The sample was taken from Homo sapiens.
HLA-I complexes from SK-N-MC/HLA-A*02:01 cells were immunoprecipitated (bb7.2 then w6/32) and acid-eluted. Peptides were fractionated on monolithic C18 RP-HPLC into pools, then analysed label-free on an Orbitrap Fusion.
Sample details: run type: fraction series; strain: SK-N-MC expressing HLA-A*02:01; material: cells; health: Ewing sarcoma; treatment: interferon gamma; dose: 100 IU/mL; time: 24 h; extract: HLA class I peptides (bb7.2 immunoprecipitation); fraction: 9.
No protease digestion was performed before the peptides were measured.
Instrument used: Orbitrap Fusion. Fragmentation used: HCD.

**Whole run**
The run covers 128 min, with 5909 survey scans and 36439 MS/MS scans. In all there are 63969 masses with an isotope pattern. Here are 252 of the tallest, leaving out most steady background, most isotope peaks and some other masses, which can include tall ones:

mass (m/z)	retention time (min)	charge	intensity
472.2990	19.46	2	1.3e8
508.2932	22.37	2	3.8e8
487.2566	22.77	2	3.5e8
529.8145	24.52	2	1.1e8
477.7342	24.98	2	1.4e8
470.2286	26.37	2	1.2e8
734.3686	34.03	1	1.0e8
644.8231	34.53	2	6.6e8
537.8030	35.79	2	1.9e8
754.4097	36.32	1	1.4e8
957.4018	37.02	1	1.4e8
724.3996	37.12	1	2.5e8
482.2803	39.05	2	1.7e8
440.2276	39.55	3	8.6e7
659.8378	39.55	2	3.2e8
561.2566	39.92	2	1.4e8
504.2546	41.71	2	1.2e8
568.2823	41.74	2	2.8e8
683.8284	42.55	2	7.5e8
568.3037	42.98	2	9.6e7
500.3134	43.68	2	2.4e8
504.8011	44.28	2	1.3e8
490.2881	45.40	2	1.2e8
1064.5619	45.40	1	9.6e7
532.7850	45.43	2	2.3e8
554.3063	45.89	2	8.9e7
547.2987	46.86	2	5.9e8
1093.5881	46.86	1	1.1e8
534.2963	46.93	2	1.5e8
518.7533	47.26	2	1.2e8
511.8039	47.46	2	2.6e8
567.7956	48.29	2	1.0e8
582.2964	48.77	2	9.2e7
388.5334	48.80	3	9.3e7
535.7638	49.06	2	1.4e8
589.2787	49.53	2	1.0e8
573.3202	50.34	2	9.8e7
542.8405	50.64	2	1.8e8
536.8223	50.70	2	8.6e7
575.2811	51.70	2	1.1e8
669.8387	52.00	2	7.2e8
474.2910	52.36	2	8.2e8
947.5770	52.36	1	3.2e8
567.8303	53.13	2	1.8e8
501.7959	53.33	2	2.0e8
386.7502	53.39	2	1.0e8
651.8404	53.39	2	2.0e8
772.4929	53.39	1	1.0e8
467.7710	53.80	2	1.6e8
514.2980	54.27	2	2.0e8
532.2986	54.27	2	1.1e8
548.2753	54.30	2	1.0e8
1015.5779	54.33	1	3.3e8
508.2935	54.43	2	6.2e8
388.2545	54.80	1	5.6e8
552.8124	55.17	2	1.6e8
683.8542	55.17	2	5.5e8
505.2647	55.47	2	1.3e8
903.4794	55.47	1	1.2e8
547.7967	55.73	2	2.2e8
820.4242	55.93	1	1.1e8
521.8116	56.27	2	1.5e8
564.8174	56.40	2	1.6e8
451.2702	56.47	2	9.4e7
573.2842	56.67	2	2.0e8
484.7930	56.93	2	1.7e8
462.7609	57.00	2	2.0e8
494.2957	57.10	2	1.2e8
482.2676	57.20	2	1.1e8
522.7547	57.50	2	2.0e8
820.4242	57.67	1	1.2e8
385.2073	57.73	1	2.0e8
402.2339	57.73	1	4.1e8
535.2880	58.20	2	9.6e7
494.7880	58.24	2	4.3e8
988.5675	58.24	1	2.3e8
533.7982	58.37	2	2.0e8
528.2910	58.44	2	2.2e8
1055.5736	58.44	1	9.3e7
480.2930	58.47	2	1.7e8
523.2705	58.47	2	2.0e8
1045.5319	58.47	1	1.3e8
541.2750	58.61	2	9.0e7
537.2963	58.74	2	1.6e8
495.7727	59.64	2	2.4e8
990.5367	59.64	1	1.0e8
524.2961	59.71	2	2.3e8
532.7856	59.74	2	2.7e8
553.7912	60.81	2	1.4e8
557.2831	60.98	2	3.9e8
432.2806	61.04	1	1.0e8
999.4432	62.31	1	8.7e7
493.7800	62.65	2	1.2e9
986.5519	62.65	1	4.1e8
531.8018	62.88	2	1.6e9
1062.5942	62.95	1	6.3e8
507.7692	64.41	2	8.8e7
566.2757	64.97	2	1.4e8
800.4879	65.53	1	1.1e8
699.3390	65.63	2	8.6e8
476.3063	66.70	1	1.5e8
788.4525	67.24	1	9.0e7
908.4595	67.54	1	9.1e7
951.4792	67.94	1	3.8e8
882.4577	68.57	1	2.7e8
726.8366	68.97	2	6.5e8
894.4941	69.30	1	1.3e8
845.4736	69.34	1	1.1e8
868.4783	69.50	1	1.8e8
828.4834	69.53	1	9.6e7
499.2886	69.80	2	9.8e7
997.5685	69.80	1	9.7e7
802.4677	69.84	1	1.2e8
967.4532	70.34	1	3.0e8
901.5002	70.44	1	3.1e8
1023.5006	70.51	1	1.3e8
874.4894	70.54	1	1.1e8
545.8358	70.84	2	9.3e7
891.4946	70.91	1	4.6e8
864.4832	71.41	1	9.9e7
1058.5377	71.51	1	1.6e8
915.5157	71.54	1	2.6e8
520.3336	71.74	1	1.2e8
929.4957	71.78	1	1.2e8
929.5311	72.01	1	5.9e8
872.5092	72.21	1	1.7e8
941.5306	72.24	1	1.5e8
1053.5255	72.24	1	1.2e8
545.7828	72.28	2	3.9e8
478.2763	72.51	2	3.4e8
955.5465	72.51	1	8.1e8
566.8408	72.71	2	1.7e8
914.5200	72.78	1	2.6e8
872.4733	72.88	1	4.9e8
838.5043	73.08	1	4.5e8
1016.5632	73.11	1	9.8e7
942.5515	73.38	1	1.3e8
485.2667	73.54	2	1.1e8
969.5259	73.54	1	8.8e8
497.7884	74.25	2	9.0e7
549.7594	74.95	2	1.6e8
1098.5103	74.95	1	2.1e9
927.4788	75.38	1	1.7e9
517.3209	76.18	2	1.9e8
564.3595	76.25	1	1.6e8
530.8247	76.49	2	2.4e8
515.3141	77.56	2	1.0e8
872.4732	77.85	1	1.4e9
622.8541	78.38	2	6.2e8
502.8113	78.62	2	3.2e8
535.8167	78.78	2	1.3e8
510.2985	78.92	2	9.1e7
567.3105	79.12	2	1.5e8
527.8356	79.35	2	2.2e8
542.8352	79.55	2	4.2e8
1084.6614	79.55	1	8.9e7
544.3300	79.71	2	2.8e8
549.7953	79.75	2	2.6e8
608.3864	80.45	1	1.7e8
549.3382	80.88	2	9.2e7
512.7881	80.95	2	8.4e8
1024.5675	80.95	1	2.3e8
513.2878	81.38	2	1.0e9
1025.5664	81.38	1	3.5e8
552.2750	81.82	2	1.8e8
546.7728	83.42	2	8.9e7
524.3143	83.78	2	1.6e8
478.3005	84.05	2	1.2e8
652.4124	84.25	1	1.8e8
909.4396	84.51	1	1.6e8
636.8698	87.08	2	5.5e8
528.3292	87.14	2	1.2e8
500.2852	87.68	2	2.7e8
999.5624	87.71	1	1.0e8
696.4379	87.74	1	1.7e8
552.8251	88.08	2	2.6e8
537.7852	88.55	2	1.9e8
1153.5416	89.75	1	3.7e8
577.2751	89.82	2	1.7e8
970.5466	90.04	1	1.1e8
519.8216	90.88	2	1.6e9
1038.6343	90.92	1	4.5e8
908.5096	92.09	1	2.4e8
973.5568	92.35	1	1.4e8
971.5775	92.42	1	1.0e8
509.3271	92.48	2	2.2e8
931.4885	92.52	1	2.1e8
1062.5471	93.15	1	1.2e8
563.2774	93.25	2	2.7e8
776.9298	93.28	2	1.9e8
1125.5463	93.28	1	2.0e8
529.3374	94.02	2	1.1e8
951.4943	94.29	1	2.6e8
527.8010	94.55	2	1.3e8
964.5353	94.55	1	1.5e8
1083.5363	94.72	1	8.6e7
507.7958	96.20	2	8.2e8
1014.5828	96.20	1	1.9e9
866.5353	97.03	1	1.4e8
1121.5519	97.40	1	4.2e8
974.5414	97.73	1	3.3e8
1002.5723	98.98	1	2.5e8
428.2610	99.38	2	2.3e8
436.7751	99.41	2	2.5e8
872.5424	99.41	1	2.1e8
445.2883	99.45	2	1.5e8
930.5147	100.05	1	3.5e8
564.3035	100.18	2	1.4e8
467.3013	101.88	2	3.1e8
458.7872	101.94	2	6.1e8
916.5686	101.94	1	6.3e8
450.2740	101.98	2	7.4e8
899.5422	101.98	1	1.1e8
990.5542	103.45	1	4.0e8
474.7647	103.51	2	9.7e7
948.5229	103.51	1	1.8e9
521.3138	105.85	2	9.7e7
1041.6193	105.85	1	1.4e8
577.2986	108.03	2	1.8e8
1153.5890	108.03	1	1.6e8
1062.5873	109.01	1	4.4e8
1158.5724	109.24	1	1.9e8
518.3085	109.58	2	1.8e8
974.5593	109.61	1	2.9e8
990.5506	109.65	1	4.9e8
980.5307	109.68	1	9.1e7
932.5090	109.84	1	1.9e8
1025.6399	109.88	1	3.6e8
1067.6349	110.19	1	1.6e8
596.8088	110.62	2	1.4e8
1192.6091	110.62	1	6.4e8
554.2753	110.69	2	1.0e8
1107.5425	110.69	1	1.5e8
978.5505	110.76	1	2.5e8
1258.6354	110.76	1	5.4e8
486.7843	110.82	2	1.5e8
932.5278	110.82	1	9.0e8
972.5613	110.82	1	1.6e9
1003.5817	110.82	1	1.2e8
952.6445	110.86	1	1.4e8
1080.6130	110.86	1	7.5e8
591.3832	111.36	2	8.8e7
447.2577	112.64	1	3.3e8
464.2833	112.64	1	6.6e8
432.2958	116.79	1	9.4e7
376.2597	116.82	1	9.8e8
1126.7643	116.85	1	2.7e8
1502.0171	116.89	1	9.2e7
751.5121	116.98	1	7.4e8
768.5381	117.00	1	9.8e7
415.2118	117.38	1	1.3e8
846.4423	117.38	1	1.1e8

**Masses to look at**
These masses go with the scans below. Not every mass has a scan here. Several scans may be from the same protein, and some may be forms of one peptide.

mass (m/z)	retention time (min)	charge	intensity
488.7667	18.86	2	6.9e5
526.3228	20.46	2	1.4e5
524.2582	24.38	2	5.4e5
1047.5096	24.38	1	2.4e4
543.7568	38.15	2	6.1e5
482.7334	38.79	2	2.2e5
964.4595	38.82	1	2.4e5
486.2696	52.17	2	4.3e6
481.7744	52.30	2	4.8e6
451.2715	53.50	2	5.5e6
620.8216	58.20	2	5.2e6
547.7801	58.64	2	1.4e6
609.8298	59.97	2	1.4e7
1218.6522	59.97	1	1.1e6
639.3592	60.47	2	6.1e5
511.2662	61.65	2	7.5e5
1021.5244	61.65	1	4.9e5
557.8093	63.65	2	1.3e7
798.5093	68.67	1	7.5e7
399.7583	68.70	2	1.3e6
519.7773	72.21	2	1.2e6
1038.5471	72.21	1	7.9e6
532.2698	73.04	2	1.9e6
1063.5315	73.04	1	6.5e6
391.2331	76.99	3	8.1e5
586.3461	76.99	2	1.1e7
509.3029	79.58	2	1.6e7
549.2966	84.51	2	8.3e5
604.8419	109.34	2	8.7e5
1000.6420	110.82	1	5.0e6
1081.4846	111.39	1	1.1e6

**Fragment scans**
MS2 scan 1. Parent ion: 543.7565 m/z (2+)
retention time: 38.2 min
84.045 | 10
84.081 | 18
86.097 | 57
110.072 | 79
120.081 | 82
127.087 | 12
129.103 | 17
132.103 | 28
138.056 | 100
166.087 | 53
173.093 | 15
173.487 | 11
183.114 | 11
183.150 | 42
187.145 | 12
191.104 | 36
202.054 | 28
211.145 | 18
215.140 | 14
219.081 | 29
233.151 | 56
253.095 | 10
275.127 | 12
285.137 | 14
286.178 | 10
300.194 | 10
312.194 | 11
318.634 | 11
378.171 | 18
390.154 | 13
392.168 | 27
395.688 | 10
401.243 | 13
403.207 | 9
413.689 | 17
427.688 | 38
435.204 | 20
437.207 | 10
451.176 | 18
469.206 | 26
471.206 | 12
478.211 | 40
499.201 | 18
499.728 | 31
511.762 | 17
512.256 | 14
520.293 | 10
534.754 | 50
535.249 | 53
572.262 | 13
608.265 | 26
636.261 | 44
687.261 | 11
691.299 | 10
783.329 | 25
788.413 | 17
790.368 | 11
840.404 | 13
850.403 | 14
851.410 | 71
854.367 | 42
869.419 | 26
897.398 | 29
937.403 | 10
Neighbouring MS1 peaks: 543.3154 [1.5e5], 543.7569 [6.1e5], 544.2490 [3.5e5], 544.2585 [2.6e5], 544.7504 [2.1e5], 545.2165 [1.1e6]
Candidate sequences:
  VM[Oxidation]DHHFATL: 99%
From: Copper-transporting ATPase 1 (ATP7A, Q04656)
Interpreted peaks: 86.097 is imm(L/I) | 110.072 is imm(H) | 120.081 is imm(F) | 132.103 is y1+ | 173.093 is int. AT | 183.114 is b2-CH4SO+ | 215.140 is y2-H2O+ | 233.151 is y2+ | 253.095 is int. DH | 275.127 is int. HH | 285.137 is int. HF | 286.178 is y3-H2O+ | 318.634 is b5++ | 390.154 is int. DHH | 392.168 is b6++ | 427.688 is b7++ | 435.204 is b4-CH4SO+ | 469.206 is b8-H2O++ | 471.206 is a4+ | 478.211 is b8++ | 499.201 is b4+ | 511.762 is precursor-CH4SO++ | 534.754 is precursor-H2O++ | 535.249 is precursor-NH3++ | 572.262 is b5-CH4SO+ | 608.265 is a5+ | 636.261 is b5+ | 783.329 is b6+ | 790.368 is b7-CH4SO+ | 840.404 is y7+ | 854.367 is b7+ | 937.403 is b8-H2O+

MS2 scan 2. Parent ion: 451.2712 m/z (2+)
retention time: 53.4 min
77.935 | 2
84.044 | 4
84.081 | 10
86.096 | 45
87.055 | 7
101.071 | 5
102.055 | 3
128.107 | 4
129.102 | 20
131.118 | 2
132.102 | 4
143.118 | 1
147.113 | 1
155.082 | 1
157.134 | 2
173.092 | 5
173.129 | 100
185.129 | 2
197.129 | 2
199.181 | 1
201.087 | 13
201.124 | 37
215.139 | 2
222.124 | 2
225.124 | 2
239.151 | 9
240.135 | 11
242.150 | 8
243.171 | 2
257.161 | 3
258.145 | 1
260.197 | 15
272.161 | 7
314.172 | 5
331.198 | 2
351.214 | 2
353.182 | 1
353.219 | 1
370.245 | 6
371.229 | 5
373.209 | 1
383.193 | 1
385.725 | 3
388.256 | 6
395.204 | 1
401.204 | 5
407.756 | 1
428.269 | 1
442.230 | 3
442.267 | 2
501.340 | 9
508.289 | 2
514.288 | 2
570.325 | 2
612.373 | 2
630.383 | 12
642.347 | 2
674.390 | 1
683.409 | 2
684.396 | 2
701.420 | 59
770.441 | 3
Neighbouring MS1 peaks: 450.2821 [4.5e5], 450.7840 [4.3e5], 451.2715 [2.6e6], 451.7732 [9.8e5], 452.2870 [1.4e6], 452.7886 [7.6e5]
Candidate sequences:
  SLAEIQKL: 99%
From: GRB10-interacting GYF protein 2 (GIGYF2, Q6Y7W6)
Interpreted peaks: 84.044 is imm(E-H2O) | 84.081 is imm(K-NH3) | 86.096 is imm(L/I) | 101.071 is imm(Q) | 102.055 is imm(E) | 132.102 is y1+ | 157.134 is int. LA-CO | 173.092 is int. AE-CO | 173.129 is a2+ | 185.129 is int. LA | 201.087 is int. AE | 201.124 is b2+ | 242.150 is int. IQ | 243.171 is y2-NH3+ | 257.161 is int. QK | 260.197 is y2+ | 272.161 is b3+ | 314.172 is int. LAE | 351.214 is y6++ | 370.245 is y3-H2O+ | 371.229 is y3-NH3+ | 373.209 is a4+ | 383.193 is b4-H2O+ | 385.725 is b7++ | 388.256 is y3+ | 401.204 is b4+ | 407.756 is y7++ | 442.230 is int. AEIQ | 442.267 is precursor-H2O++ | 501.340 is y4+ | 514.288 is b5+ | 612.373 is y5-H2O+ | 630.383 is y5+ | 642.347 is b6+ | 683.409 is y6-H2O+ | 684.396 is y6-NH3+ | 701.420 is y6+ | 770.441 is b7+

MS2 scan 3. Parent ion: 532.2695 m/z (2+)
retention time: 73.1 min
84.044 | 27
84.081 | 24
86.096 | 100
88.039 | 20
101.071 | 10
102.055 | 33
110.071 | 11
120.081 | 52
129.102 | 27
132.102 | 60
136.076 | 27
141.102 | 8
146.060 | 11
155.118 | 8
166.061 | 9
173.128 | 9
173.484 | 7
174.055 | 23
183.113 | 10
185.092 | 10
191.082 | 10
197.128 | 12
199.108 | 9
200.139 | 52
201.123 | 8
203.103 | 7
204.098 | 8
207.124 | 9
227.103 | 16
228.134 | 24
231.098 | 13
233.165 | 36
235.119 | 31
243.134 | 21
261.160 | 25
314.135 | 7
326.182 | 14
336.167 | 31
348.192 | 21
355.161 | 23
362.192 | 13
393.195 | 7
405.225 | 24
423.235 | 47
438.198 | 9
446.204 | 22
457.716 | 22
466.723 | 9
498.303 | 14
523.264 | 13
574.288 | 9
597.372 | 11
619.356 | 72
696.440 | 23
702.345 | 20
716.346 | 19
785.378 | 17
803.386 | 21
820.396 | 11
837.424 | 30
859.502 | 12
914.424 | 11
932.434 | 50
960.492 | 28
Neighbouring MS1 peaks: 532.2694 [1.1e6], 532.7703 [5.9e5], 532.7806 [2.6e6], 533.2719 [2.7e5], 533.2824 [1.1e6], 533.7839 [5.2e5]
Candidate sequences:
  FLSPEQTEL: 99%
From: Zinc finger protein 212 (ZNF212, Q9UDV6)
Interpreted peaks: 84.044 is imm(E-H2O) | 86.096 is imm(L/I) | 101.071 is imm(Q) | 102.055 is imm(E) | 120.081 is imm(F) | 132.102 is y1+ | 233.165 is a2+ | 243.134 is y2-H2O+ | 261.160 is b2+ | 314.135 is int. SPE | 348.192 is b3+ | 355.161 is int. PEQ | 362.192 is y3+ | 523.264 is precursor-H2O++ | 574.288 is b5+ | 702.345 is b6+ | 716.346 is y6+ | 785.378 is b7-H2O+ | 803.386 is b7+ | 914.424 is b8-H2O+ | 932.434 is b8+

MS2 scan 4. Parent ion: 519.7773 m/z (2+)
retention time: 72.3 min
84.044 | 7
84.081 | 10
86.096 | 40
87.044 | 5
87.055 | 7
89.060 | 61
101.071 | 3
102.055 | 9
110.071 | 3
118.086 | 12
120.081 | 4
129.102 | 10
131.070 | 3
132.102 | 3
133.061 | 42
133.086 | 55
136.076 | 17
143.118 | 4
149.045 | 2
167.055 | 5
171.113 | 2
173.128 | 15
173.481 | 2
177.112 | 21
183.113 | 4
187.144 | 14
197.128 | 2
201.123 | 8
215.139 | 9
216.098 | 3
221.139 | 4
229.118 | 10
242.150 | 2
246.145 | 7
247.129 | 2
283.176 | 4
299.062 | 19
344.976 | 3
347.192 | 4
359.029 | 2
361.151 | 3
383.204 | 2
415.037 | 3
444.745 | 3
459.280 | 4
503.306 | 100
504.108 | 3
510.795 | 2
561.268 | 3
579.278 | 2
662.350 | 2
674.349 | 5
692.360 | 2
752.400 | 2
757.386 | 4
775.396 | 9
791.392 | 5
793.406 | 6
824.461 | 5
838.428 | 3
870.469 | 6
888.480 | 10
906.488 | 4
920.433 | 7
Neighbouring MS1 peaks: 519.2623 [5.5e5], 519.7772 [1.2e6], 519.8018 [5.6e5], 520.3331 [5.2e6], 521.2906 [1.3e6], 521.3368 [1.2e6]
Candidate sequences:
  SLYGGTITIN: 90%
From: E3 ubiquitin-protein ligase BRE1A (RNF20, Q5VTR2)
Interpreted peaks: 86.096 is imm(L/I) | 87.055 is imm(N) | 133.061 is y1+ | 136.076 is imm(Y) | 173.128 is a2+ | 183.113 is b2-H2O+ | 201.123 is b2+ | 216.098 is int. GGT | 229.118 is y2-NH3+ | 246.145 is y2+ | 347.192 is y3+ | 561.268 is b6-H2O+ | 579.278 is b6+ | 674.349 is b7-H2O+ | 692.360 is b7+ | 775.396 is b8-H2O+ | 793.406 is b8+ | 838.428 is y8+ | 888.480 is b9-H2O+ | 906.488 is b9+

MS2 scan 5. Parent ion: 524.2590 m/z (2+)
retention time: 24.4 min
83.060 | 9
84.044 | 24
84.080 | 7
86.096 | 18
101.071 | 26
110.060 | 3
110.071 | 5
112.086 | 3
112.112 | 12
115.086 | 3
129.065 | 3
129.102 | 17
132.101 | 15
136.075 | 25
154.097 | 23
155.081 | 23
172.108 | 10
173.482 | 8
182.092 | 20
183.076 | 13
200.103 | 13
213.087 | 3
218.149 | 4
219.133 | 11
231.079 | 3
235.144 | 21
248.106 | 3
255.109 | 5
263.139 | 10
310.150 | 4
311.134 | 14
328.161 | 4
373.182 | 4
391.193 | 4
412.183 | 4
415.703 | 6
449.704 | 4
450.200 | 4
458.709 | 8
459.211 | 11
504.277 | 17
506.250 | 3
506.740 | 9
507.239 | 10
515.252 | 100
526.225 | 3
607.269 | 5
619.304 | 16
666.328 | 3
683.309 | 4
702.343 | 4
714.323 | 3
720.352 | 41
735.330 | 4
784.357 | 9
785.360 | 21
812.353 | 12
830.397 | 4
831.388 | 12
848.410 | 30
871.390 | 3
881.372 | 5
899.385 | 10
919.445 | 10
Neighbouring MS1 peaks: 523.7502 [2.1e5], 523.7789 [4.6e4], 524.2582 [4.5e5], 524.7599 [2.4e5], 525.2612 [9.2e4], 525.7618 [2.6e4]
Candidate sequences:
  QAQTDRESL: 99%
From: HLA class I histocompatibility antigen, B alpha chain (HLA-B, P01889)
Interpreted peaks: 84.044 is imm(E-H2O) | 86.096 is imm(L/I) | 101.071 is a1+ | 112.086 is imm(R-NH3) | 132.101 is y1+ | 172.108 is a2+ | 182.092 is b2-H2O+ | 183.076 is b2-NH3+ | 200.103 is b2+ | 219.133 is y2+ | 311.134 is b3-NH3+ | 328.161 is b3+ | 373.182 is int. TDR | 412.183 is b4-NH3+ | 415.703 is y7-H2O++ | 449.704 is b8-H2O++ | 450.200 is b8-NH3++ | 458.709 is b8++ | 504.277 is y4+ | 515.252 is precursor-H2O++ | 526.225 is b5-H2O+ | 619.304 is y5+ | 683.309 is b6-NH3+ | 702.343 is y6-H2O+ | 720.352 is y6+ | 812.353 is b7-NH3+ | 830.397 is y7-H2O+ | 831.388 is y7-NH3+ | 848.410 is y7+ | 899.385 is b8-NH3+ | 919.445 is y8+

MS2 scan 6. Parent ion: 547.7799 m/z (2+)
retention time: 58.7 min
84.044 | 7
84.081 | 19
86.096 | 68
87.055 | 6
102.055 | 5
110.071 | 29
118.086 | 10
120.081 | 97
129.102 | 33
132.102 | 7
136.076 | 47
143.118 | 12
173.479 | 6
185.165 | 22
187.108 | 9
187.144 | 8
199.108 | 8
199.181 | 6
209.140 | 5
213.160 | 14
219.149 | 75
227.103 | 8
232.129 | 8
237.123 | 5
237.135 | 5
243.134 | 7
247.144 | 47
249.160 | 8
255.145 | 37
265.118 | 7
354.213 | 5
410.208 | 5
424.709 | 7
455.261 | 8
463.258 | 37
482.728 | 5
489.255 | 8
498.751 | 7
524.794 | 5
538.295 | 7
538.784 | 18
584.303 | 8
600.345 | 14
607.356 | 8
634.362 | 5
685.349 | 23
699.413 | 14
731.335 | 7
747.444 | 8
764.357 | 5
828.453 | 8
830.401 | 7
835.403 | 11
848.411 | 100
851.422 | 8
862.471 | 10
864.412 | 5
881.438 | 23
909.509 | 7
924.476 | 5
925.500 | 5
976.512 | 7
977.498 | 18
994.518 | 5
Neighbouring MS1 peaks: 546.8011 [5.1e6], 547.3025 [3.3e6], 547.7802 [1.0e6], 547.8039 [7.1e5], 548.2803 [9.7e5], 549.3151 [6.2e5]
Candidate sequences:
  FVYTETVHV: 99%
From: Kelch-like protein 12 (KLHL12, Q53G59)
Interpreted peaks: 84.044 is imm(E-H2O) | 102.055 is imm(E) | 110.071 is imm(H) | 118.086 is y1+ | 120.081 is imm(F) | 136.076 is imm(Y) | 219.149 is a2+ | 237.123 is int. YT-CO | 237.135 is y2-H2O+ | 247.144 is b2+ | 255.145 is y2+ | 265.118 is int. YT | 354.213 is y3+ | 410.208 is b3+ | 424.709 is y7++ | 455.261 is y4+ | 584.303 is y5+ | 685.349 is y6+ | 830.401 is y7-H2O+ | 848.411 is y7+

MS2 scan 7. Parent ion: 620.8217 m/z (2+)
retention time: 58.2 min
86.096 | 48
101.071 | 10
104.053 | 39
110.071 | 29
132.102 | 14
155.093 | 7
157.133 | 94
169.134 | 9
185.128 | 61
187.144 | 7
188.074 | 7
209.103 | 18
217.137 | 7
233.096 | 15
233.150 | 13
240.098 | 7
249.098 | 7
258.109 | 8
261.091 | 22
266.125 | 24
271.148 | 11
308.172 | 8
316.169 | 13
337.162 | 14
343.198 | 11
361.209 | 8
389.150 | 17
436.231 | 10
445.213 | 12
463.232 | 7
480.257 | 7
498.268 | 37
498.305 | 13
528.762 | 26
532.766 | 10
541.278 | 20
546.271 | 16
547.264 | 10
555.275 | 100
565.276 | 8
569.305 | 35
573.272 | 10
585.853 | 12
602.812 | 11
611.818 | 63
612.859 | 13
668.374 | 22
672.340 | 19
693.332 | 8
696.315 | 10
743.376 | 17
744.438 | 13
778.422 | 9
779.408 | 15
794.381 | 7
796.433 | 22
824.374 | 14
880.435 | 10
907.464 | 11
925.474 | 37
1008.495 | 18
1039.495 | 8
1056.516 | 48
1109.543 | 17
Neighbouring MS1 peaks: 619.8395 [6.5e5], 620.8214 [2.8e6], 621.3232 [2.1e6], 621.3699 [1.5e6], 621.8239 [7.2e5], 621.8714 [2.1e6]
Candidate sequences:
  ALMEQVAHQTI: 99%
From: Hsp90 co-chaperone Cdc37 (CDC37, Q16543)
Interpreted peaks: 86.096 is imm(L/I) | 101.071 is imm(Q) | 104.053 is imm(M) | 110.071 is imm(H) | 132.102 is y1+ | 157.133 is a2+ | 185.128 is b2+ | 209.103 is int. AH | 233.096 is int. ME-CO | 233.150 is y2+ | 240.098 is int. EQ-H2O | 258.109 is int. EQ | 261.091 is int. ME | 266.125 is int. HQ | 308.172 is int. VAH | 316.169 is b3+ | 337.162 is int. AHQ | 343.198 is y3-H2O+ | 361.209 is y3+ | 389.150 is int. MEQ | 436.231 is int. QVAH | 445.213 is b4+ | 480.257 is y4-H2O+ | 498.268 is y4+ | 528.762 is y9++ | 546.271 is b10-H2O++ | 555.275 is b10++ | 569.305 is y5+ | 573.272 is b5+ | 611.818 is precursor-H2O++ | 668.374 is y6+ | 672.340 is b6+ | 743.376 is b7+ | 778.422 is y7-H2O+ | 779.408 is y7-NH3+ | 796.433 is y7+ | 880.435 is b8+ | 907.464 is y8-H2O+ | 925.474 is y8+ | 1008.495 is b9+ | 1039.495 is y9-NH3+ | 1056.516 is y9+ | 1109.543 is b10+

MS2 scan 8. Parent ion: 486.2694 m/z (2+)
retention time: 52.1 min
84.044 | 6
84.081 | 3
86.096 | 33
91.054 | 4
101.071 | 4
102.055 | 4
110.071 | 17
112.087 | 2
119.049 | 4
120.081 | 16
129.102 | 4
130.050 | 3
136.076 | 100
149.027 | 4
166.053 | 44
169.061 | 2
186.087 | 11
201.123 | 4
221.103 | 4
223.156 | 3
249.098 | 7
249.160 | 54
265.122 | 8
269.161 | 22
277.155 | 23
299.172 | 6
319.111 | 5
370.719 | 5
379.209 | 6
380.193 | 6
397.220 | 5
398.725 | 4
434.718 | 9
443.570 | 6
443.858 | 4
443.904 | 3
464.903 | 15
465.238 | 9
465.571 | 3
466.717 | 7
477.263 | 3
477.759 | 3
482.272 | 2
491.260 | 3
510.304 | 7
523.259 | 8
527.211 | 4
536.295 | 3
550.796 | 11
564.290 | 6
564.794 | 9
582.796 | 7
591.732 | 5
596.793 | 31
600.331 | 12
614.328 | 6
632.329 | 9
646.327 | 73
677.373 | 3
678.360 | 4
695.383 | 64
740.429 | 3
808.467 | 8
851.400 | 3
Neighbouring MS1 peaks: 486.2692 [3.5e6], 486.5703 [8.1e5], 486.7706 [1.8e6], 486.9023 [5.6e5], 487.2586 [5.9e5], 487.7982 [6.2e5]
Candidate sequences:
  YLGQIQHI: 99%
From: Thymidylate synthase (TYMS, P04818)
Interpreted peaks: 84.044 is imm(Q-NH3) | 86.096 is imm(L/I) | 101.071 is imm(Q) | 110.071 is imm(H) | 136.076 is imm(Y) | 186.087 is int. GQ | 249.160 is a2+ | 269.161 is y2+ | 277.155 is b2+ | 299.172 is int. LGQ | 379.209 is y3-H2O+ | 380.193 is y3-NH3+ | 397.220 is y3+ | 477.263 is precursor-H2O++ | 477.759 is precursor-NH3++ | 510.304 is y4+ | 678.360 is y6-NH3+ | 695.383 is y6+ | 808.467 is y7+

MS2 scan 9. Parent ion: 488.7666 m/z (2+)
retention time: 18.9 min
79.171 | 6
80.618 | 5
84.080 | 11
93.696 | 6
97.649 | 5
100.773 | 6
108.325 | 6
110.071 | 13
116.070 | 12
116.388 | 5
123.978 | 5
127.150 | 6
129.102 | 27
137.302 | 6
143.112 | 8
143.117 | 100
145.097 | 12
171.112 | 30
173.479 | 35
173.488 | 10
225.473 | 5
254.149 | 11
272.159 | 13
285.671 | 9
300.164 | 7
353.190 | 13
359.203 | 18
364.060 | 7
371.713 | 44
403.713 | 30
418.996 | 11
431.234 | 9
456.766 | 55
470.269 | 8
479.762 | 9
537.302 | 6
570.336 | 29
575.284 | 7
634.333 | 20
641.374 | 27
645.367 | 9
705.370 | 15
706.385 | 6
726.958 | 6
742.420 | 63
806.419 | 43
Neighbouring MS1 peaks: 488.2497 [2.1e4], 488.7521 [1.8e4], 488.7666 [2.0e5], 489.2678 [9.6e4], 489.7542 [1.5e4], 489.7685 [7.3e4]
Candidate sequences:
  AVTAM[Oxidation]KSRP: 95%
From: HIG1 domain family member 2A, mitochondrial (HIGD2A, Q9BW72)
Interpreted peaks: 84.080 is imm(K-NH3) | 116.070 is y1+ | 143.117 is a2+ | 171.112 is b2+ | 254.149 is b3-H2O+ | 272.159 is b3+ | 359.203 is y3+ | 371.713 is y7-CH4SO++ | 403.713 is y7++ | 431.234 is b8++ | 456.766 is precursor-CH4SO++ | 470.269 is y4-NH3+ | 479.762 is precursor-H2O++ | 570.336 is y5-CH4SO+ | 634.333 is y5+ | 641.374 is y6-CH4SO+ | 742.420 is y7-CH4SO+ | 806.419 is y7+

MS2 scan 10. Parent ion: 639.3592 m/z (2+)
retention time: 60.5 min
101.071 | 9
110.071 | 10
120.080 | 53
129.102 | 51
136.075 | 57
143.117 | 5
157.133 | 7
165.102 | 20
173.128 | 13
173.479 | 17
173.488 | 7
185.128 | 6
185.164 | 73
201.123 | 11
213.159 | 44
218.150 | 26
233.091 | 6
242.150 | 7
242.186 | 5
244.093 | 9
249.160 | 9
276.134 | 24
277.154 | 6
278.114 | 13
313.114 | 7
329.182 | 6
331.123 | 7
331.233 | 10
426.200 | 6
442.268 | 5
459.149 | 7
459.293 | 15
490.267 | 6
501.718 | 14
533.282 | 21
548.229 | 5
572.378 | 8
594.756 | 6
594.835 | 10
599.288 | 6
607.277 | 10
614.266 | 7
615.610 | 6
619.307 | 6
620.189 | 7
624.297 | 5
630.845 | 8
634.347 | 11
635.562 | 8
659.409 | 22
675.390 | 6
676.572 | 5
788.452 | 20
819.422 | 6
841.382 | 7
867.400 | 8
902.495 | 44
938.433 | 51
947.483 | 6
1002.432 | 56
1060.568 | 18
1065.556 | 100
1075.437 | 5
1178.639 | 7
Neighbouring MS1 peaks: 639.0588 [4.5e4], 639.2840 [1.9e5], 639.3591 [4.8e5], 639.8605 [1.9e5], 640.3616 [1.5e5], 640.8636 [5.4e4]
Candidate sequences:
  VLYNESLQLKA: 99%
From: E3 ubiquitin-protein ligase BRE1A (RNF20, Q5VTR2)
Interpreted peaks: 101.071 is imm(Q) | 136.075 is imm(Y) | 185.164 is a2+ | 201.123 is y2-NH3+ | 213.159 is b2+ | 218.150 is y2+ | 242.150 is int. LQ | 242.186 is int. LK | 244.093 is int. NE | 249.160 is int. LY-CO | 277.154 is int. LY | 278.114 is int. YN | 313.114 is int. NES-H2O | 329.182 is int. SLQ | 331.123 is int. NES | 331.233 is y3+ | 442.268 is y4-NH3+ | 459.293 is y4+ | 490.267 is b4+ | 533.282 is y9++ | 572.378 is y5+ | 594.835 is b10++ | 619.307 is b5+ | 630.845 is precursor-NH3++ | 659.409 is y6+ | 788.452 is y7+ | 819.422 is b7+ | 902.495 is y8+ | 947.483 is b8+ | 1060.568 is b9+ | 1065.556 is y9+ | 1178.639 is y10+

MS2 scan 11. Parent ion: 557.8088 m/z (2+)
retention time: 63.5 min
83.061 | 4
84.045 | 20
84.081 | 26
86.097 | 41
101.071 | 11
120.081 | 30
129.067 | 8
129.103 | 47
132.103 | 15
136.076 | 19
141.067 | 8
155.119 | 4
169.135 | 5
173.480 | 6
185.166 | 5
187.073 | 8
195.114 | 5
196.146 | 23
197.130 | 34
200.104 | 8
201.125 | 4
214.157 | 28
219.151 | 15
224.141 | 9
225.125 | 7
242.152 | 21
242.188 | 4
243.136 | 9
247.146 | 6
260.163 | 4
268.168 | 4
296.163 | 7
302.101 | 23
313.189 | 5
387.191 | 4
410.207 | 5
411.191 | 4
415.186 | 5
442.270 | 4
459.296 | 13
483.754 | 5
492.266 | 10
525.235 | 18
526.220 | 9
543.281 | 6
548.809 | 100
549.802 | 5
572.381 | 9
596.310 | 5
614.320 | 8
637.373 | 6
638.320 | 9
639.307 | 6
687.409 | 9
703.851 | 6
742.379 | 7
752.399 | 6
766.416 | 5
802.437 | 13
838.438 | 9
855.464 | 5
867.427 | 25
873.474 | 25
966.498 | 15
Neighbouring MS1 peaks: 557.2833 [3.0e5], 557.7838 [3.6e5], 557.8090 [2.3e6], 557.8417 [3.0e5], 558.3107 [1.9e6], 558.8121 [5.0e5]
Candidate sequences:
  QLADDLKAQL: 99%
From: E3 ubiquitin-protein ligase BRE1A (RNF20, Q5VTR2)
Interpreted peaks: 84.045 is imm(Q-NH3) | 84.081 is imm(K-NH3) | 86.097 is imm(L/I) | 101.071 is a1+ | 132.103 is y1+ | 187.073 is int. AD | 200.104 is int. AQ | 214.157 is a2+ | 224.141 is b2-H2O+ | 225.125 is b2-NH3+ | 242.152 is b2+ | 242.188 is int. LK | 243.136 is y2-NH3+ | 260.163 is y2+ | 296.163 is b3-NH3+ | 302.101 is int. ADD | 313.189 is b3+ | 410.207 is b4-H2O+ | 411.191 is b4-NH3+ | 415.186 is int. LADD | 442.270 is y4-NH3+ | 459.296 is y4+ | 483.754 is b9-NH3++ | 492.266 is b9++ | 525.235 is b5-H2O+ | 526.220 is b5-NH3+ | 548.809 is precursor-H2O++ | 572.381 is y5+ | 638.320 is b6-H2O+ | 639.307 is b6-NH3+ | 687.409 is y6+ | 766.416 is b7-H2O+ | 802.437 is y7+ | 838.438 is b8-NH3+ | 855.464 is b8+ | 873.474 is y8+ | 966.498 is b9-NH3+

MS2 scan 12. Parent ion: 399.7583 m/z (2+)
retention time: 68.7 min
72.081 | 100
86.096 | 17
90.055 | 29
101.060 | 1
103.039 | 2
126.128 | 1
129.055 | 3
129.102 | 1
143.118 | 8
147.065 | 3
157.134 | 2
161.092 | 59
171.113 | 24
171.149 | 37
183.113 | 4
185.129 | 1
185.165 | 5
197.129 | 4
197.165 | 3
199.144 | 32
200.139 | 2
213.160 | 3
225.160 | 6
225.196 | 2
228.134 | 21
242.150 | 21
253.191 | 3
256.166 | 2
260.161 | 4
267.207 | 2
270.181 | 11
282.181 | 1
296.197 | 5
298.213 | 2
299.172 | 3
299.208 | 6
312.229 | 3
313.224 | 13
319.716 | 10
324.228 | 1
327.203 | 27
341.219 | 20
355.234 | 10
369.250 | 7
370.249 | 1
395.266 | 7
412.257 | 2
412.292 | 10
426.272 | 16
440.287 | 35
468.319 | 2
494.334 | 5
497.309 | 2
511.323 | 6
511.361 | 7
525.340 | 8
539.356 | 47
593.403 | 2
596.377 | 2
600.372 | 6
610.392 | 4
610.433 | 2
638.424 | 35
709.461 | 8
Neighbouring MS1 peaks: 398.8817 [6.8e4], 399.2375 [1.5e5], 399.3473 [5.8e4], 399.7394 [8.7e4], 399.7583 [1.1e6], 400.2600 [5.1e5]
Candidate sequences:
  VVIGAVVAA: 99%
From: HLA class I histocompatibility antigen, B alpha chain (HLA-B, P01889)
Interpreted peaks: 72.081 is imm(V) | 86.096 is imm(L/I) | 90.055 is y1+ | 143.118 is int. IG-CO | 161.092 is y2+ | 171.113 is int. IG | 171.149 is a2+ | 185.165 is int. VI-CO | 199.144 is b2+ | 213.160 is int. VI | 228.134 is int. GAV | 242.150 is y3-H2O+ | 260.161 is y3+ | 270.181 is int. VIG | 312.229 is b3+ | 327.203 is int. GAVV | 341.219 is y4-H2O+ | 369.250 is b4+ | 412.292 is a5+ | 440.287 is b5+ | 511.361 is a6+ | 539.356 is b6+ | 600.372 is y7+ | 610.433 is a7+ | 638.424 is b7+ | 709.461 is b8+

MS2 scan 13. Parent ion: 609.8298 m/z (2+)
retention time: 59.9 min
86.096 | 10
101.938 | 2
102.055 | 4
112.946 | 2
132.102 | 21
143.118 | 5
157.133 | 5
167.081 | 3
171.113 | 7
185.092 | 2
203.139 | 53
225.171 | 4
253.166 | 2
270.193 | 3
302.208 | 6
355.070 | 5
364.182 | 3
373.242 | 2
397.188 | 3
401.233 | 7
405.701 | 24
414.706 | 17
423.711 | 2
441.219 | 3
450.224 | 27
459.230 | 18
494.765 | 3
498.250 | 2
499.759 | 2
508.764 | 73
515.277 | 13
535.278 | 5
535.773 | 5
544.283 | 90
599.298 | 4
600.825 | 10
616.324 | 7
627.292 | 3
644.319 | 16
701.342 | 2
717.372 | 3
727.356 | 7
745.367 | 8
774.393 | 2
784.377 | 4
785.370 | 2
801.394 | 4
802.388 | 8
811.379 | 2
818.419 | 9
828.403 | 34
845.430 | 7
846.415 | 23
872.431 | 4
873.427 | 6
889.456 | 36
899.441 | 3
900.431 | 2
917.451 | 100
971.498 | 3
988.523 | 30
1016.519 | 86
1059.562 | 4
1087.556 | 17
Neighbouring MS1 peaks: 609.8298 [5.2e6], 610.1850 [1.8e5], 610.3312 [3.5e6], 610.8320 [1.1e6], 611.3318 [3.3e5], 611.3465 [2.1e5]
Candidate sequences:
  RLMNETTAVAL: 99%
From: Heat shock 70 kDa protein 4 (HSPA4, P34932) (or a close relative)
Interpreted peaks: 86.096 is imm(L/I) | 102.055 is imm(E) | 132.102 is y1+ | 143.118 is int. AV-CO | 171.113 is int. AV | 203.139 is y2+ | 253.166 is b2-NH3+ | 270.193 is b2+ | 302.208 is y3+ | 364.182 is b6-H2O++ | 373.242 is y4+ | 401.233 is b3+ | 414.706 is b7-H2O++ | 423.711 is b7++ | 450.224 is b8-H2O++ | 459.230 is b8++ | 498.250 is b4-NH3+ | 499.759 is b9-H2O++ | 508.764 is b9++ | 515.277 is b4+ | 535.278 is b10-H2O++ | 535.773 is b10-NH3++ | 544.283 is b10++ | 600.825 is precursor-H2O++ | 616.324 is a5+ | 627.292 is b5-NH3+ | 644.319 is b5+ | 717.372 is a6+ | 727.356 is b6-H2O+ | 745.367 is b6+ | 801.394 is y8-NH3+ | 818.419 is y8+ | 828.403 is b7-H2O+ | 846.415 is b7+ | 889.456 is a8+ | 899.441 is b8-H2O+ | 900.431 is b8-NH3+ | 917.451 is b8+ | 988.523 is a9+ | 1016.519 is b9+ | 1059.562 is a10+ | 1087.556 is b10+

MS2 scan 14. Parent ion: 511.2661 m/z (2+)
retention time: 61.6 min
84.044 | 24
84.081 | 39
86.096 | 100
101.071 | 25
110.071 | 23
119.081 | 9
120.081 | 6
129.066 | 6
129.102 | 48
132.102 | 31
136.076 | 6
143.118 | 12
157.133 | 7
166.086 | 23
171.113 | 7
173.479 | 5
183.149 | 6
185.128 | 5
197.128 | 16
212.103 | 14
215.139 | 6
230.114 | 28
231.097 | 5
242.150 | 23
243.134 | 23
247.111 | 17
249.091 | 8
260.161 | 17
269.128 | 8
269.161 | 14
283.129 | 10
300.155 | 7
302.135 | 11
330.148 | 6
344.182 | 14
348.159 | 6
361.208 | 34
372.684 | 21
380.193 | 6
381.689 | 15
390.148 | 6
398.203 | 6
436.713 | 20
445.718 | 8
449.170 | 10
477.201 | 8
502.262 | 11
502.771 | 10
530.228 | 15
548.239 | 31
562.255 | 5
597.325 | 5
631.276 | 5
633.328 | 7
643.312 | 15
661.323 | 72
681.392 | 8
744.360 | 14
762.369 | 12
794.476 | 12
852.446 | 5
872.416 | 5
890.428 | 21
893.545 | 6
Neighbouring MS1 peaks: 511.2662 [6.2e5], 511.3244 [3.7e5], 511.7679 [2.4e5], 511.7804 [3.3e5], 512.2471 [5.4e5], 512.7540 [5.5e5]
Candidate sequences:
  VM[Oxidation]TEAITQI: 99%
From: Acyl-CoA dehydrogenase family member 10 (ACAD10, Q6JQN1)
Interpreted peaks: 84.044 is imm(E-H2O) | 86.096 is imm(L/I) | 101.071 is imm(Q) | 132.102 is y1+ | 157.133 is int. AI-CO | 185.128 is int. AI | 197.128 is int. IT-H2O | 212.103 is int. TQ-H2O | 215.139 is int. IT | 230.114 is int. TQ | 231.097 is int. TE | 242.150 is y2-H2O+ | 243.134 is y2-NH3+ | 247.111 is b2+ | 249.091 is int. M[Oxidation]T | 260.161 is y2+ | 302.135 is int. TEA | 330.148 is b3-H2O+ | 344.182 is y3-NH3+ | 348.159 is b3+ | 361.208 is y3+ | 449.170 is int. M[Oxidation]TEA | 477.201 is b4+ | 502.262 is precursor-H2O++ | 530.228 is b5-H2O+ | 548.239 is b5+ | 597.325 is b6-CH4SO+ | 633.328 is a6+ | 643.312 is b6-H2O+ | 661.323 is b6+ | 744.360 is b7-H2O+ | 762.369 is b7+ | 872.416 is b8-H2O+ | 890.428 is b8+

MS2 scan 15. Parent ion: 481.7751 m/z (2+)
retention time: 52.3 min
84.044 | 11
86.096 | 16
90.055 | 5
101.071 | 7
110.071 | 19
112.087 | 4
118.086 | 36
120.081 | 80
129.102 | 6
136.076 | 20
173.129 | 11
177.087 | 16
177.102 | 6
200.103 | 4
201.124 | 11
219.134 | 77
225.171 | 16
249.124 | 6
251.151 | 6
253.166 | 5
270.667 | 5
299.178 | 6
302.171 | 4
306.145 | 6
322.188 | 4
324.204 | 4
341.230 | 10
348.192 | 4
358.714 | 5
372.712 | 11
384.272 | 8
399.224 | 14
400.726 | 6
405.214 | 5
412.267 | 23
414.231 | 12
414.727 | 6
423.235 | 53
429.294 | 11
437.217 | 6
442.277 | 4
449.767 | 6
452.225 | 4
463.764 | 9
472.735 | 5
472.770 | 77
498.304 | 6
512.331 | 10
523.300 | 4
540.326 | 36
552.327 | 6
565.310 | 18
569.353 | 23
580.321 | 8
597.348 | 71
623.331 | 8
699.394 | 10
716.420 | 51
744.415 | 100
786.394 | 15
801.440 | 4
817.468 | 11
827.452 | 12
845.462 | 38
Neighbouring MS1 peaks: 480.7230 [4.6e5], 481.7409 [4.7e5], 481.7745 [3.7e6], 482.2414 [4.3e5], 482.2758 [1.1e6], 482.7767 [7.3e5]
Candidate sequences:
  RIAAQGFTV: 99%
From: HIG1 domain family member 2A, mitochondrial (HIGD2A, Q9BW72)
Interpreted peaks: 84.044 is imm(Q-NH3) | 86.096 is imm(L/I) | 101.071 is imm(Q) | 112.087 is imm(R-NH3) | 118.086 is y1+ | 120.081 is imm(F) | 200.103 is int. AQ | 201.124 is y2-H2O+ | 219.134 is y2+ | 249.124 is int. FT | 253.166 is b2-NH3+ | 270.667 is b5++ | 299.178 is b6++ | 306.145 is int. GFT | 324.204 is b3-NH3+ | 341.230 is b3+ | 348.192 is y3-H2O+ | 372.712 is b7++ | 384.272 is a4+ | 405.214 is y4-H2O+ | 412.267 is b4+ | 414.231 is b8-H2O++ | 414.727 is b8-NH3++ | 423.235 is b8++ | 472.770 is precursor-H2O++ | 512.331 is a5+ | 523.300 is b5-NH3+ | 540.326 is b5+ | 569.353 is a6+ | 580.321 is b6-NH3+ | 597.348 is b6+ | 716.420 is a7+ | 744.415 is b7+ | 817.468 is a8+ | 827.452 is b8-H2O+ | 845.462 is b8+

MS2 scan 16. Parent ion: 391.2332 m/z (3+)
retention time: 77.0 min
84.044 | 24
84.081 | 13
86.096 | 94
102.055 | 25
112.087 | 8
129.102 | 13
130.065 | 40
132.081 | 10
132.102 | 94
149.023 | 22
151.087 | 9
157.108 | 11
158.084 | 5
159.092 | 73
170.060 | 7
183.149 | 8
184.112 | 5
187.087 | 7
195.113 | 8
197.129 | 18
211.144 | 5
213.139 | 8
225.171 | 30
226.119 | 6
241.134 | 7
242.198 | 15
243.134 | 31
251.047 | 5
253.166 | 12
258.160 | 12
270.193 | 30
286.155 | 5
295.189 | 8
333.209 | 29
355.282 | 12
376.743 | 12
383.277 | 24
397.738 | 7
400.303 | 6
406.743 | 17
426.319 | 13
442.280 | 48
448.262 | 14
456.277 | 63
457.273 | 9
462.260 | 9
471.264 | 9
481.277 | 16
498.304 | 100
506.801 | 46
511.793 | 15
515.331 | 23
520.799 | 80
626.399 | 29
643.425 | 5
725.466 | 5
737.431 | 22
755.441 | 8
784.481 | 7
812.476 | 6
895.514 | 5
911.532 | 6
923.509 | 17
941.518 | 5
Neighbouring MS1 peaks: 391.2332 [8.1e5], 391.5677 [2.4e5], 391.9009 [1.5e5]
Candidate sequences:
  RLLDKWVEL: 99%
From: Mitogen-activated protein kinase-binding protein 1 (MAPKBP1, O60336)
Interpreted peaks: 84.044 is imm(E-H2O) | 84.081 is imm(K-NH3) | 86.096 is imm(L/I) | 102.055 is imm(E) | 112.087 is imm(R-NH3) | 132.102 is y1+ | 159.092 is imm(W) | 242.198 is a2+ | 243.134 is y2-H2O+ | 253.166 is b2-NH3+ | 258.160 is int. WV-CO | 270.193 is b2+ | 286.155 is int. WV | 355.282 is a3+ | 383.277 is b3+ | 397.738 is b6-H2O++ | 406.743 is b6++ | 456.277 is b7++ | 481.277 is b4-NH3+ | 498.304 is b4+ | 511.793 is b8-H2O++ | 520.799 is b8++ | 626.399 is b5+ | 784.481 is a6+ | 812.476 is b6+

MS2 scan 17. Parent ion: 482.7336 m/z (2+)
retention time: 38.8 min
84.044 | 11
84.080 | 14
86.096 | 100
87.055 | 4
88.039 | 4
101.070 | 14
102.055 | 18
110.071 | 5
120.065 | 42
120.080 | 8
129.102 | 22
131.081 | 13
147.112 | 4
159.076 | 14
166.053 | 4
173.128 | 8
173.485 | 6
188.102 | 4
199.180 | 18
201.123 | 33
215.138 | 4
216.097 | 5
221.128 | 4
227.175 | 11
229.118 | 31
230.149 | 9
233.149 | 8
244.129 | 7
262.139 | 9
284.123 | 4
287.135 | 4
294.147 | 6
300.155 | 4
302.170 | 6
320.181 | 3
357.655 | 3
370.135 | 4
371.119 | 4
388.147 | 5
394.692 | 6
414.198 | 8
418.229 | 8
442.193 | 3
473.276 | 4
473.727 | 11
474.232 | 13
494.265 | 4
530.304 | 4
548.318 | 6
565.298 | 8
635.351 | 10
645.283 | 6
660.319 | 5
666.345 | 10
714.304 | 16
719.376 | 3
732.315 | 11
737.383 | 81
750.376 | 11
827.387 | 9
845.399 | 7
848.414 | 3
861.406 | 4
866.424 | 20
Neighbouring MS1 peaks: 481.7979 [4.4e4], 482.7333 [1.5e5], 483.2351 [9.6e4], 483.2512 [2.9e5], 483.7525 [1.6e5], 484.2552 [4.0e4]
Candidate sequences:
  SAQGSDVSLT: 99%
From: HLA class I histocompatibility antigen, B alpha chain (HLA-B, P01889) (or a close relative)
Interpreted peaks: 84.044 is imm(Q-NH3) | 86.096 is imm(L/I) | 88.039 is imm(D) | 101.070 is imm(Q) | 102.055 is y1-H2O+ | 120.065 is y1+ | 131.081 is a2+ | 159.076 is b2+ | 215.138 is y2-H2O+ | 233.149 is y2+ | 287.135 is b3+ | 302.170 is y3-H2O+ | 320.181 is y3+ | 388.147 is int. QGSD | 473.727 is precursor-H2O++ | 474.232 is precursor-H2O++ 13C | 645.283 is b7+ | 660.319 is y7-H2O+ | 714.304 is b8-H2O+ | 732.315 is b8+ | 827.387 is b9-H2O+ | 845.399 is b9+

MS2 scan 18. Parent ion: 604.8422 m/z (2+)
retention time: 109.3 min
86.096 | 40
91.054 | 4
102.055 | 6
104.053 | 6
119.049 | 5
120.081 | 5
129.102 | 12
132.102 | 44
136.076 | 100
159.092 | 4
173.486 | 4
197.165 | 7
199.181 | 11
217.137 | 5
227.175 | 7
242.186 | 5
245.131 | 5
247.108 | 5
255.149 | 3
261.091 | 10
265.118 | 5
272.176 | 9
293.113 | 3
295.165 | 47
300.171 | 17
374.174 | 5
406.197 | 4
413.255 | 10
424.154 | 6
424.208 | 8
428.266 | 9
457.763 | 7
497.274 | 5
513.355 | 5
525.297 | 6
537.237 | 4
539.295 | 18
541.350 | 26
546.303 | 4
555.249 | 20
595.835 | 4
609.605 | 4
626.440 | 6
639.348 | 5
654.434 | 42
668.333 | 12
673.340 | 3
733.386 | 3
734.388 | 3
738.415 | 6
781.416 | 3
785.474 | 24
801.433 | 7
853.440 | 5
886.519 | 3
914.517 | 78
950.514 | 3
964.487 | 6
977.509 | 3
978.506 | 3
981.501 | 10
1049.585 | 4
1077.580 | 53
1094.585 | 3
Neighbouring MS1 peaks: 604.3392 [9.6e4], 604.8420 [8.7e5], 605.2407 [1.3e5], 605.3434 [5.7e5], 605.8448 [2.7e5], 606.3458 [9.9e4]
Candidate sequences:
  KLWIIMEYL: 99%
From: Serine/threonine-protein kinase 25 (STK25, O00506) (or a close relative)
Interpreted peaks: 86.096 is imm(L/I) | 102.055 is imm(E) | 104.053 is imm(M) | 132.102 is y1+ | 136.076 is imm(Y) | 159.092 is imm(W) | 199.181 is int. II-CO | 217.137 is int. IM-CO | 227.175 is int. II | 242.186 is b2+ | 245.131 is int. IM | 261.091 is int. ME | 265.118 is int. EY-CO | 272.176 is int. LW-CO | 293.113 is int. EY | 295.165 is y2+ | 300.171 is int. LW | 374.174 is int. IME | 406.197 is y3-H2O+ | 413.255 is int. LWI | 424.154 is int. MEY | 424.208 is y3+ | 428.266 is b3+ | 457.763 is b7++ | 513.355 is a4+ | 537.237 is y4-H2O+ | 539.295 is b8++ | 541.350 is b4+ | 555.249 is y4+ | 595.835 is precursor-H2O++ | 626.440 is a5+ | 654.434 is b5+ | 668.333 is y5+ | 781.416 is y6+ | 785.474 is b6+ | 886.519 is a7+ | 914.517 is b7+ | 1049.585 is a8+ | 1077.580 is b8+

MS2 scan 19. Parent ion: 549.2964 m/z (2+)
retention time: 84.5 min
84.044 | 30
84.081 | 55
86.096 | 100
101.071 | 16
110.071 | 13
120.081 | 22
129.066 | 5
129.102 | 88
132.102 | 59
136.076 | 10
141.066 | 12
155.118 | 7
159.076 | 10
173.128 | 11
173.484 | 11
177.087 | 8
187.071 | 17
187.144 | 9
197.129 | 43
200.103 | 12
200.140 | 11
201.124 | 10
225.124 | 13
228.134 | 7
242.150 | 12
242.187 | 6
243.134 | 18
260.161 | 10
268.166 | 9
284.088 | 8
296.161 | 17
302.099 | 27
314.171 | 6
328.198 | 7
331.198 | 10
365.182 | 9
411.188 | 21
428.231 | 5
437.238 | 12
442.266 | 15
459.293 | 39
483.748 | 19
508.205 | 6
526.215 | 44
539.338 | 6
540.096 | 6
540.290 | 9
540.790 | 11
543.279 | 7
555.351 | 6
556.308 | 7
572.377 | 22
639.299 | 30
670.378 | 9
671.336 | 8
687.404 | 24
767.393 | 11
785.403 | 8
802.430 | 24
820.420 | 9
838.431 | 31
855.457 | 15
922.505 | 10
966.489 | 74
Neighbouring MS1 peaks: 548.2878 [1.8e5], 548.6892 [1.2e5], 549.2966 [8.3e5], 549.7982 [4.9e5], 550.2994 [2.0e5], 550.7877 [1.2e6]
Relative to scan 11, the neutral mass is about 17.02 Da lighter. Recurring here: scan 11's y1+, y2+, y4+, y5+, y6+ and y7+. Moved by the same mass, divided by the ion's charge: scan 11's b2+ to 225.124, b3+ to 296.161, b8+ to 838.431, b9++ to 483.748.
Candidate sequences:
  [Gln->pyro-Glu]-QLADDLKAQL: 99%
From: E3 ubiquitin-protein ligase BRE1A (RNF20, Q5VTR2)
Interpreted peaks: 84.044 is a1+ | 84.081 is imm(K-NH3) | 86.096 is imm(L/I) | 101.071 is imm(Q) | 132.102 is y1+ | 159.076 is int. AD-CO | 187.071 is int. AD | 197.129 is a2+ | 200.103 is int. AQ | 200.140 is int. KA | 225.124 is b2+ | 242.150 is y2-H2O+ | 242.187 is int. LK | 243.134 is y2-NH3+ | 260.161 is y2+ | 268.166 is a3+ | 296.161 is b3+ | 302.099 is int. ADD | 314.171 is y3-NH3+ | 328.198 is int. KAQ | 331.198 is y3+ | 411.188 is b4+ | 428.231 is y8-H2O++ | 437.238 is y8++ | 442.266 is y4-NH3+ | 459.293 is y4+ | 483.748 is b9++ | 508.205 is b5-H2O+ | 526.215 is b5+ | 540.290 is precursor-H2O++ | 540.790 is precursor-H2O++ 13C | 555.351 is y5-NH3+ | 572.377 is y5+ | 639.299 is b6+ | 670.378 is y6-NH3+ | 687.404 is y6+ | 767.393 is b7+ | 785.403 is y7-NH3+ | 802.430 is y7+ | 820.420 is b8-H2O+ | 838.431 is b8+ | 855.457 is y8-H2O+ | 966.489 is b9+

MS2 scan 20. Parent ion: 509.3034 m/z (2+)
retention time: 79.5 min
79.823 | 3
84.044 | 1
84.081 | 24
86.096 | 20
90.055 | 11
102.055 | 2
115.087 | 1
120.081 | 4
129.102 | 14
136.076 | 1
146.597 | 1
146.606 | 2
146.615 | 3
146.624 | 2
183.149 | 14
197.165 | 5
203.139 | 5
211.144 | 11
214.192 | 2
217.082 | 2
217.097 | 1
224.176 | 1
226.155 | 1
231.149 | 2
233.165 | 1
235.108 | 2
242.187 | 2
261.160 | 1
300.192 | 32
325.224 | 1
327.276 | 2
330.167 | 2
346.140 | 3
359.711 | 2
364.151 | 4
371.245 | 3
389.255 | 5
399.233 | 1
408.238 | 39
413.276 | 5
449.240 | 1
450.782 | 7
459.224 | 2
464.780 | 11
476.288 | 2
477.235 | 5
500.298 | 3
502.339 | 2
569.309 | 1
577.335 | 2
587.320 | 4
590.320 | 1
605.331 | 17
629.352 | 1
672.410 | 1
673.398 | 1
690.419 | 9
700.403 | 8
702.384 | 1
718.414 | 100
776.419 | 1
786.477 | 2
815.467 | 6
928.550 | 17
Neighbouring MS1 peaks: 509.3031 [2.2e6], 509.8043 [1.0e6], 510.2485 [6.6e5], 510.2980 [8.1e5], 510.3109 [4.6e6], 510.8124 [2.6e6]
Candidate sequences:
  KLFSELPLA: 99%
From: Small ribosomal subunit protein mS33 (MRPS33, Q9Y291)
Interpreted peaks: 84.044 is imm(E-H2O) | 84.081 is imm(K-NH3) | 86.096 is imm(L/I) | 90.055 is y1+ | 102.055 is imm(E) | 120.081 is imm(F) | 183.149 is int. LP-CO | 203.139 is y2+ | 211.144 is int. LP | 214.192 is a2+ | 217.082 is int. SE | 217.097 is int. FS-H2O | 224.176 is b2-H2O+ | 233.165 is int. LF-CO | 235.108 is int. FS | 242.187 is b2+ | 261.160 is int. LF | 300.192 is y3+ | 330.167 is int. SEL | 346.140 is int. FSE-H2O | 359.711 is b6++ | 364.151 is int. FSE | 371.245 is b3-H2O+ | 389.255 is b3+ | 399.233 is b7-H2O++ | 408.238 is b7++ | 413.276 is y4+ | 464.780 is b8++ | 476.288 is b4+ | 477.235 is int. LFSE | 500.298 is precursor-H2O++ | 577.335 is a5+ | 587.320 is b5-H2O+ | 605.331 is b5+ | 629.352 is y6+ | 690.419 is a6+ | 700.403 is b6-H2O+ | 718.414 is b6+ | 776.419 is y7+ | 815.467 is b7+ | 928.550 is b8+

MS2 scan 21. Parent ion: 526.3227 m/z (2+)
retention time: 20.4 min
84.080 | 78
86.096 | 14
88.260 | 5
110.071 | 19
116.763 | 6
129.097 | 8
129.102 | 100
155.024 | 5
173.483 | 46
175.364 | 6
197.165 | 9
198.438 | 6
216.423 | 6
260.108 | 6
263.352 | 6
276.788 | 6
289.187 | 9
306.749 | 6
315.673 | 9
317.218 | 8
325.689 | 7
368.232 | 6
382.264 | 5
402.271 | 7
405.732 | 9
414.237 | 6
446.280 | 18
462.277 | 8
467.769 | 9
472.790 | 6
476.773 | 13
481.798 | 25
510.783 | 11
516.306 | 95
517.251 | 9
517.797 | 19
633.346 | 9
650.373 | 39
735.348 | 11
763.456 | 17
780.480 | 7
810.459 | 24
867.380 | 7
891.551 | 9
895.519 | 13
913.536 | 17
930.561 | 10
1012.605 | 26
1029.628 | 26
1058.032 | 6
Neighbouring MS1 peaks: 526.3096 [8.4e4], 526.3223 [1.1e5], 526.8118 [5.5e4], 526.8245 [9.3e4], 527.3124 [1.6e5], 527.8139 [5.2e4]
Candidate sequences:
  KIHRDIKAA: 99%
From: Serine/threonine-protein kinase 25 (STK25, O00506) (or a close relative)
Interpreted peaks: 84.080 is imm(K-NH3) | 86.096 is imm(L/I) | 110.071 is imm(H) | 289.187 is y3+ | 325.689 is b5++ | 402.271 is y4+ | 405.732 is y7++ | 446.280 is b7++ | 462.277 is y8++ | 472.790 is b8-H2O++ | 481.798 is b8++ | 633.346 is b5-NH3+ | 650.373 is b5+ | 763.456 is b6+ | 810.459 is y7+ | 891.551 is b7+

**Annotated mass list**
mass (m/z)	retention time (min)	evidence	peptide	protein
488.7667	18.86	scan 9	AVTAM[Oxidation]KSRP	HIGD2A
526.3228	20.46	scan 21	KIHRDIKAA	STK25 (or a close relative)
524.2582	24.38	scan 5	QAQTDRESL	HLA-B
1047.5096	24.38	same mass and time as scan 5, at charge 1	QAQTDRESL	HLA-B
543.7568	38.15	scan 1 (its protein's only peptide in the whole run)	VM[Oxidation]DHHFATL	ATP7A (rests on one peptide)
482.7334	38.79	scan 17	SAQGSDVSLT	HLA-B (or a close relative)
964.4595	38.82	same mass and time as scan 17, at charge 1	SAQGSDVSLT	HLA-B (or a close relative)
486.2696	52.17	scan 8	YLGQIQHI	TYMS
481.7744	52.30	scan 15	RIAAQGFTV	HIGD2A
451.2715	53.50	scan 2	SLAEIQKL	GIGYF2
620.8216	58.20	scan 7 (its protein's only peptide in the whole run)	ALMEQVAHQTI	CDC37 (rests on one peptide)
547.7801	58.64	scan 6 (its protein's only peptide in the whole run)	FVYTETVHV	KLHL12 (rests on one peptide)
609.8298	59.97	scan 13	RLMNETTAVAL	HSPA4 (or a close relative)
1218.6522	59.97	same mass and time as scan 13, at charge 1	RLMNETTAVAL	HSPA4 (or a close relative)
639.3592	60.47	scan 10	VLYNESLQLKA	RNF20
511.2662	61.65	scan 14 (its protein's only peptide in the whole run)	VM[Oxidation]TEAITQI	ACAD10 (rests on one peptide)
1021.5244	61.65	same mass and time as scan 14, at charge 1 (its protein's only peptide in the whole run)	VM[Oxidation]TEAITQI	ACAD10 (rests on one peptide)
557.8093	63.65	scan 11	QLADDLKAQL	RNF20
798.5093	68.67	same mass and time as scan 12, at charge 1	VVIGAVVAA	HLA-B
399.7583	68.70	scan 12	VVIGAVVAA	HLA-B
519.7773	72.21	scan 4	SLYGGTITIN	RNF20
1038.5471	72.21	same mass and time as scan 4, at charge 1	SLYGGTITIN	RNF20
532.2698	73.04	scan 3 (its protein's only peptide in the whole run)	FLSPEQTEL	ZNF212 (rests on one peptide)
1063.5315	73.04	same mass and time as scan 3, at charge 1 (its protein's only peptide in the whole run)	FLSPEQTEL	ZNF212 (rests on one peptide)
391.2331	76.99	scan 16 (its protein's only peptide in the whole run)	RLLDKWVEL	MAPKBP1 (rests on one peptide)
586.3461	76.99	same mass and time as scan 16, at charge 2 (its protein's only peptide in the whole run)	RLLDKWVEL	MAPKBP1 (rests on one peptide)
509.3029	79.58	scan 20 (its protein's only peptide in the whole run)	KLFSELPLA	MRPS33 (rests on one peptide)
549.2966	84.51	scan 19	[Gln->pyro-Glu]-QLADDLKAQL	RNF20
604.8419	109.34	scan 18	KLWIIMEYL	STK25 (or a close relative)
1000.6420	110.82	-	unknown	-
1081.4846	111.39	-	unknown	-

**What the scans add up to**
- Scans 4, 10, 11 and 19: 3 peptides of E3 ubiquitin-protein ligase BRE1A (RNF20, Q5VTR2). These scans cover residues 312-321, 390-400 and 842-851 of its 975 residues.
- Scans 5, 12 and 17: 3 peptides of HLA class I histocompatibility antigen, B alpha chain (HLA-B, P01889). These scans cover residues 94-102, 321-329 and 352-361 of its 362 residues. 1 of the peptides could also come from a close relative.
- Scans 9 and 15: 2 peptides of HIG1 domain family member 2A, mitochondrial (HIGD2A, Q9BW72). These scans cover residues 82-90 and 98-106 of its 106 residues.
- Scans 18 and 21: 2 peptides of Serine/threonine-protein kinase 25 (STK25, O00506). These scans cover residues 90-98 and 136-144 of its 426 residues. Each could also come from a close relative.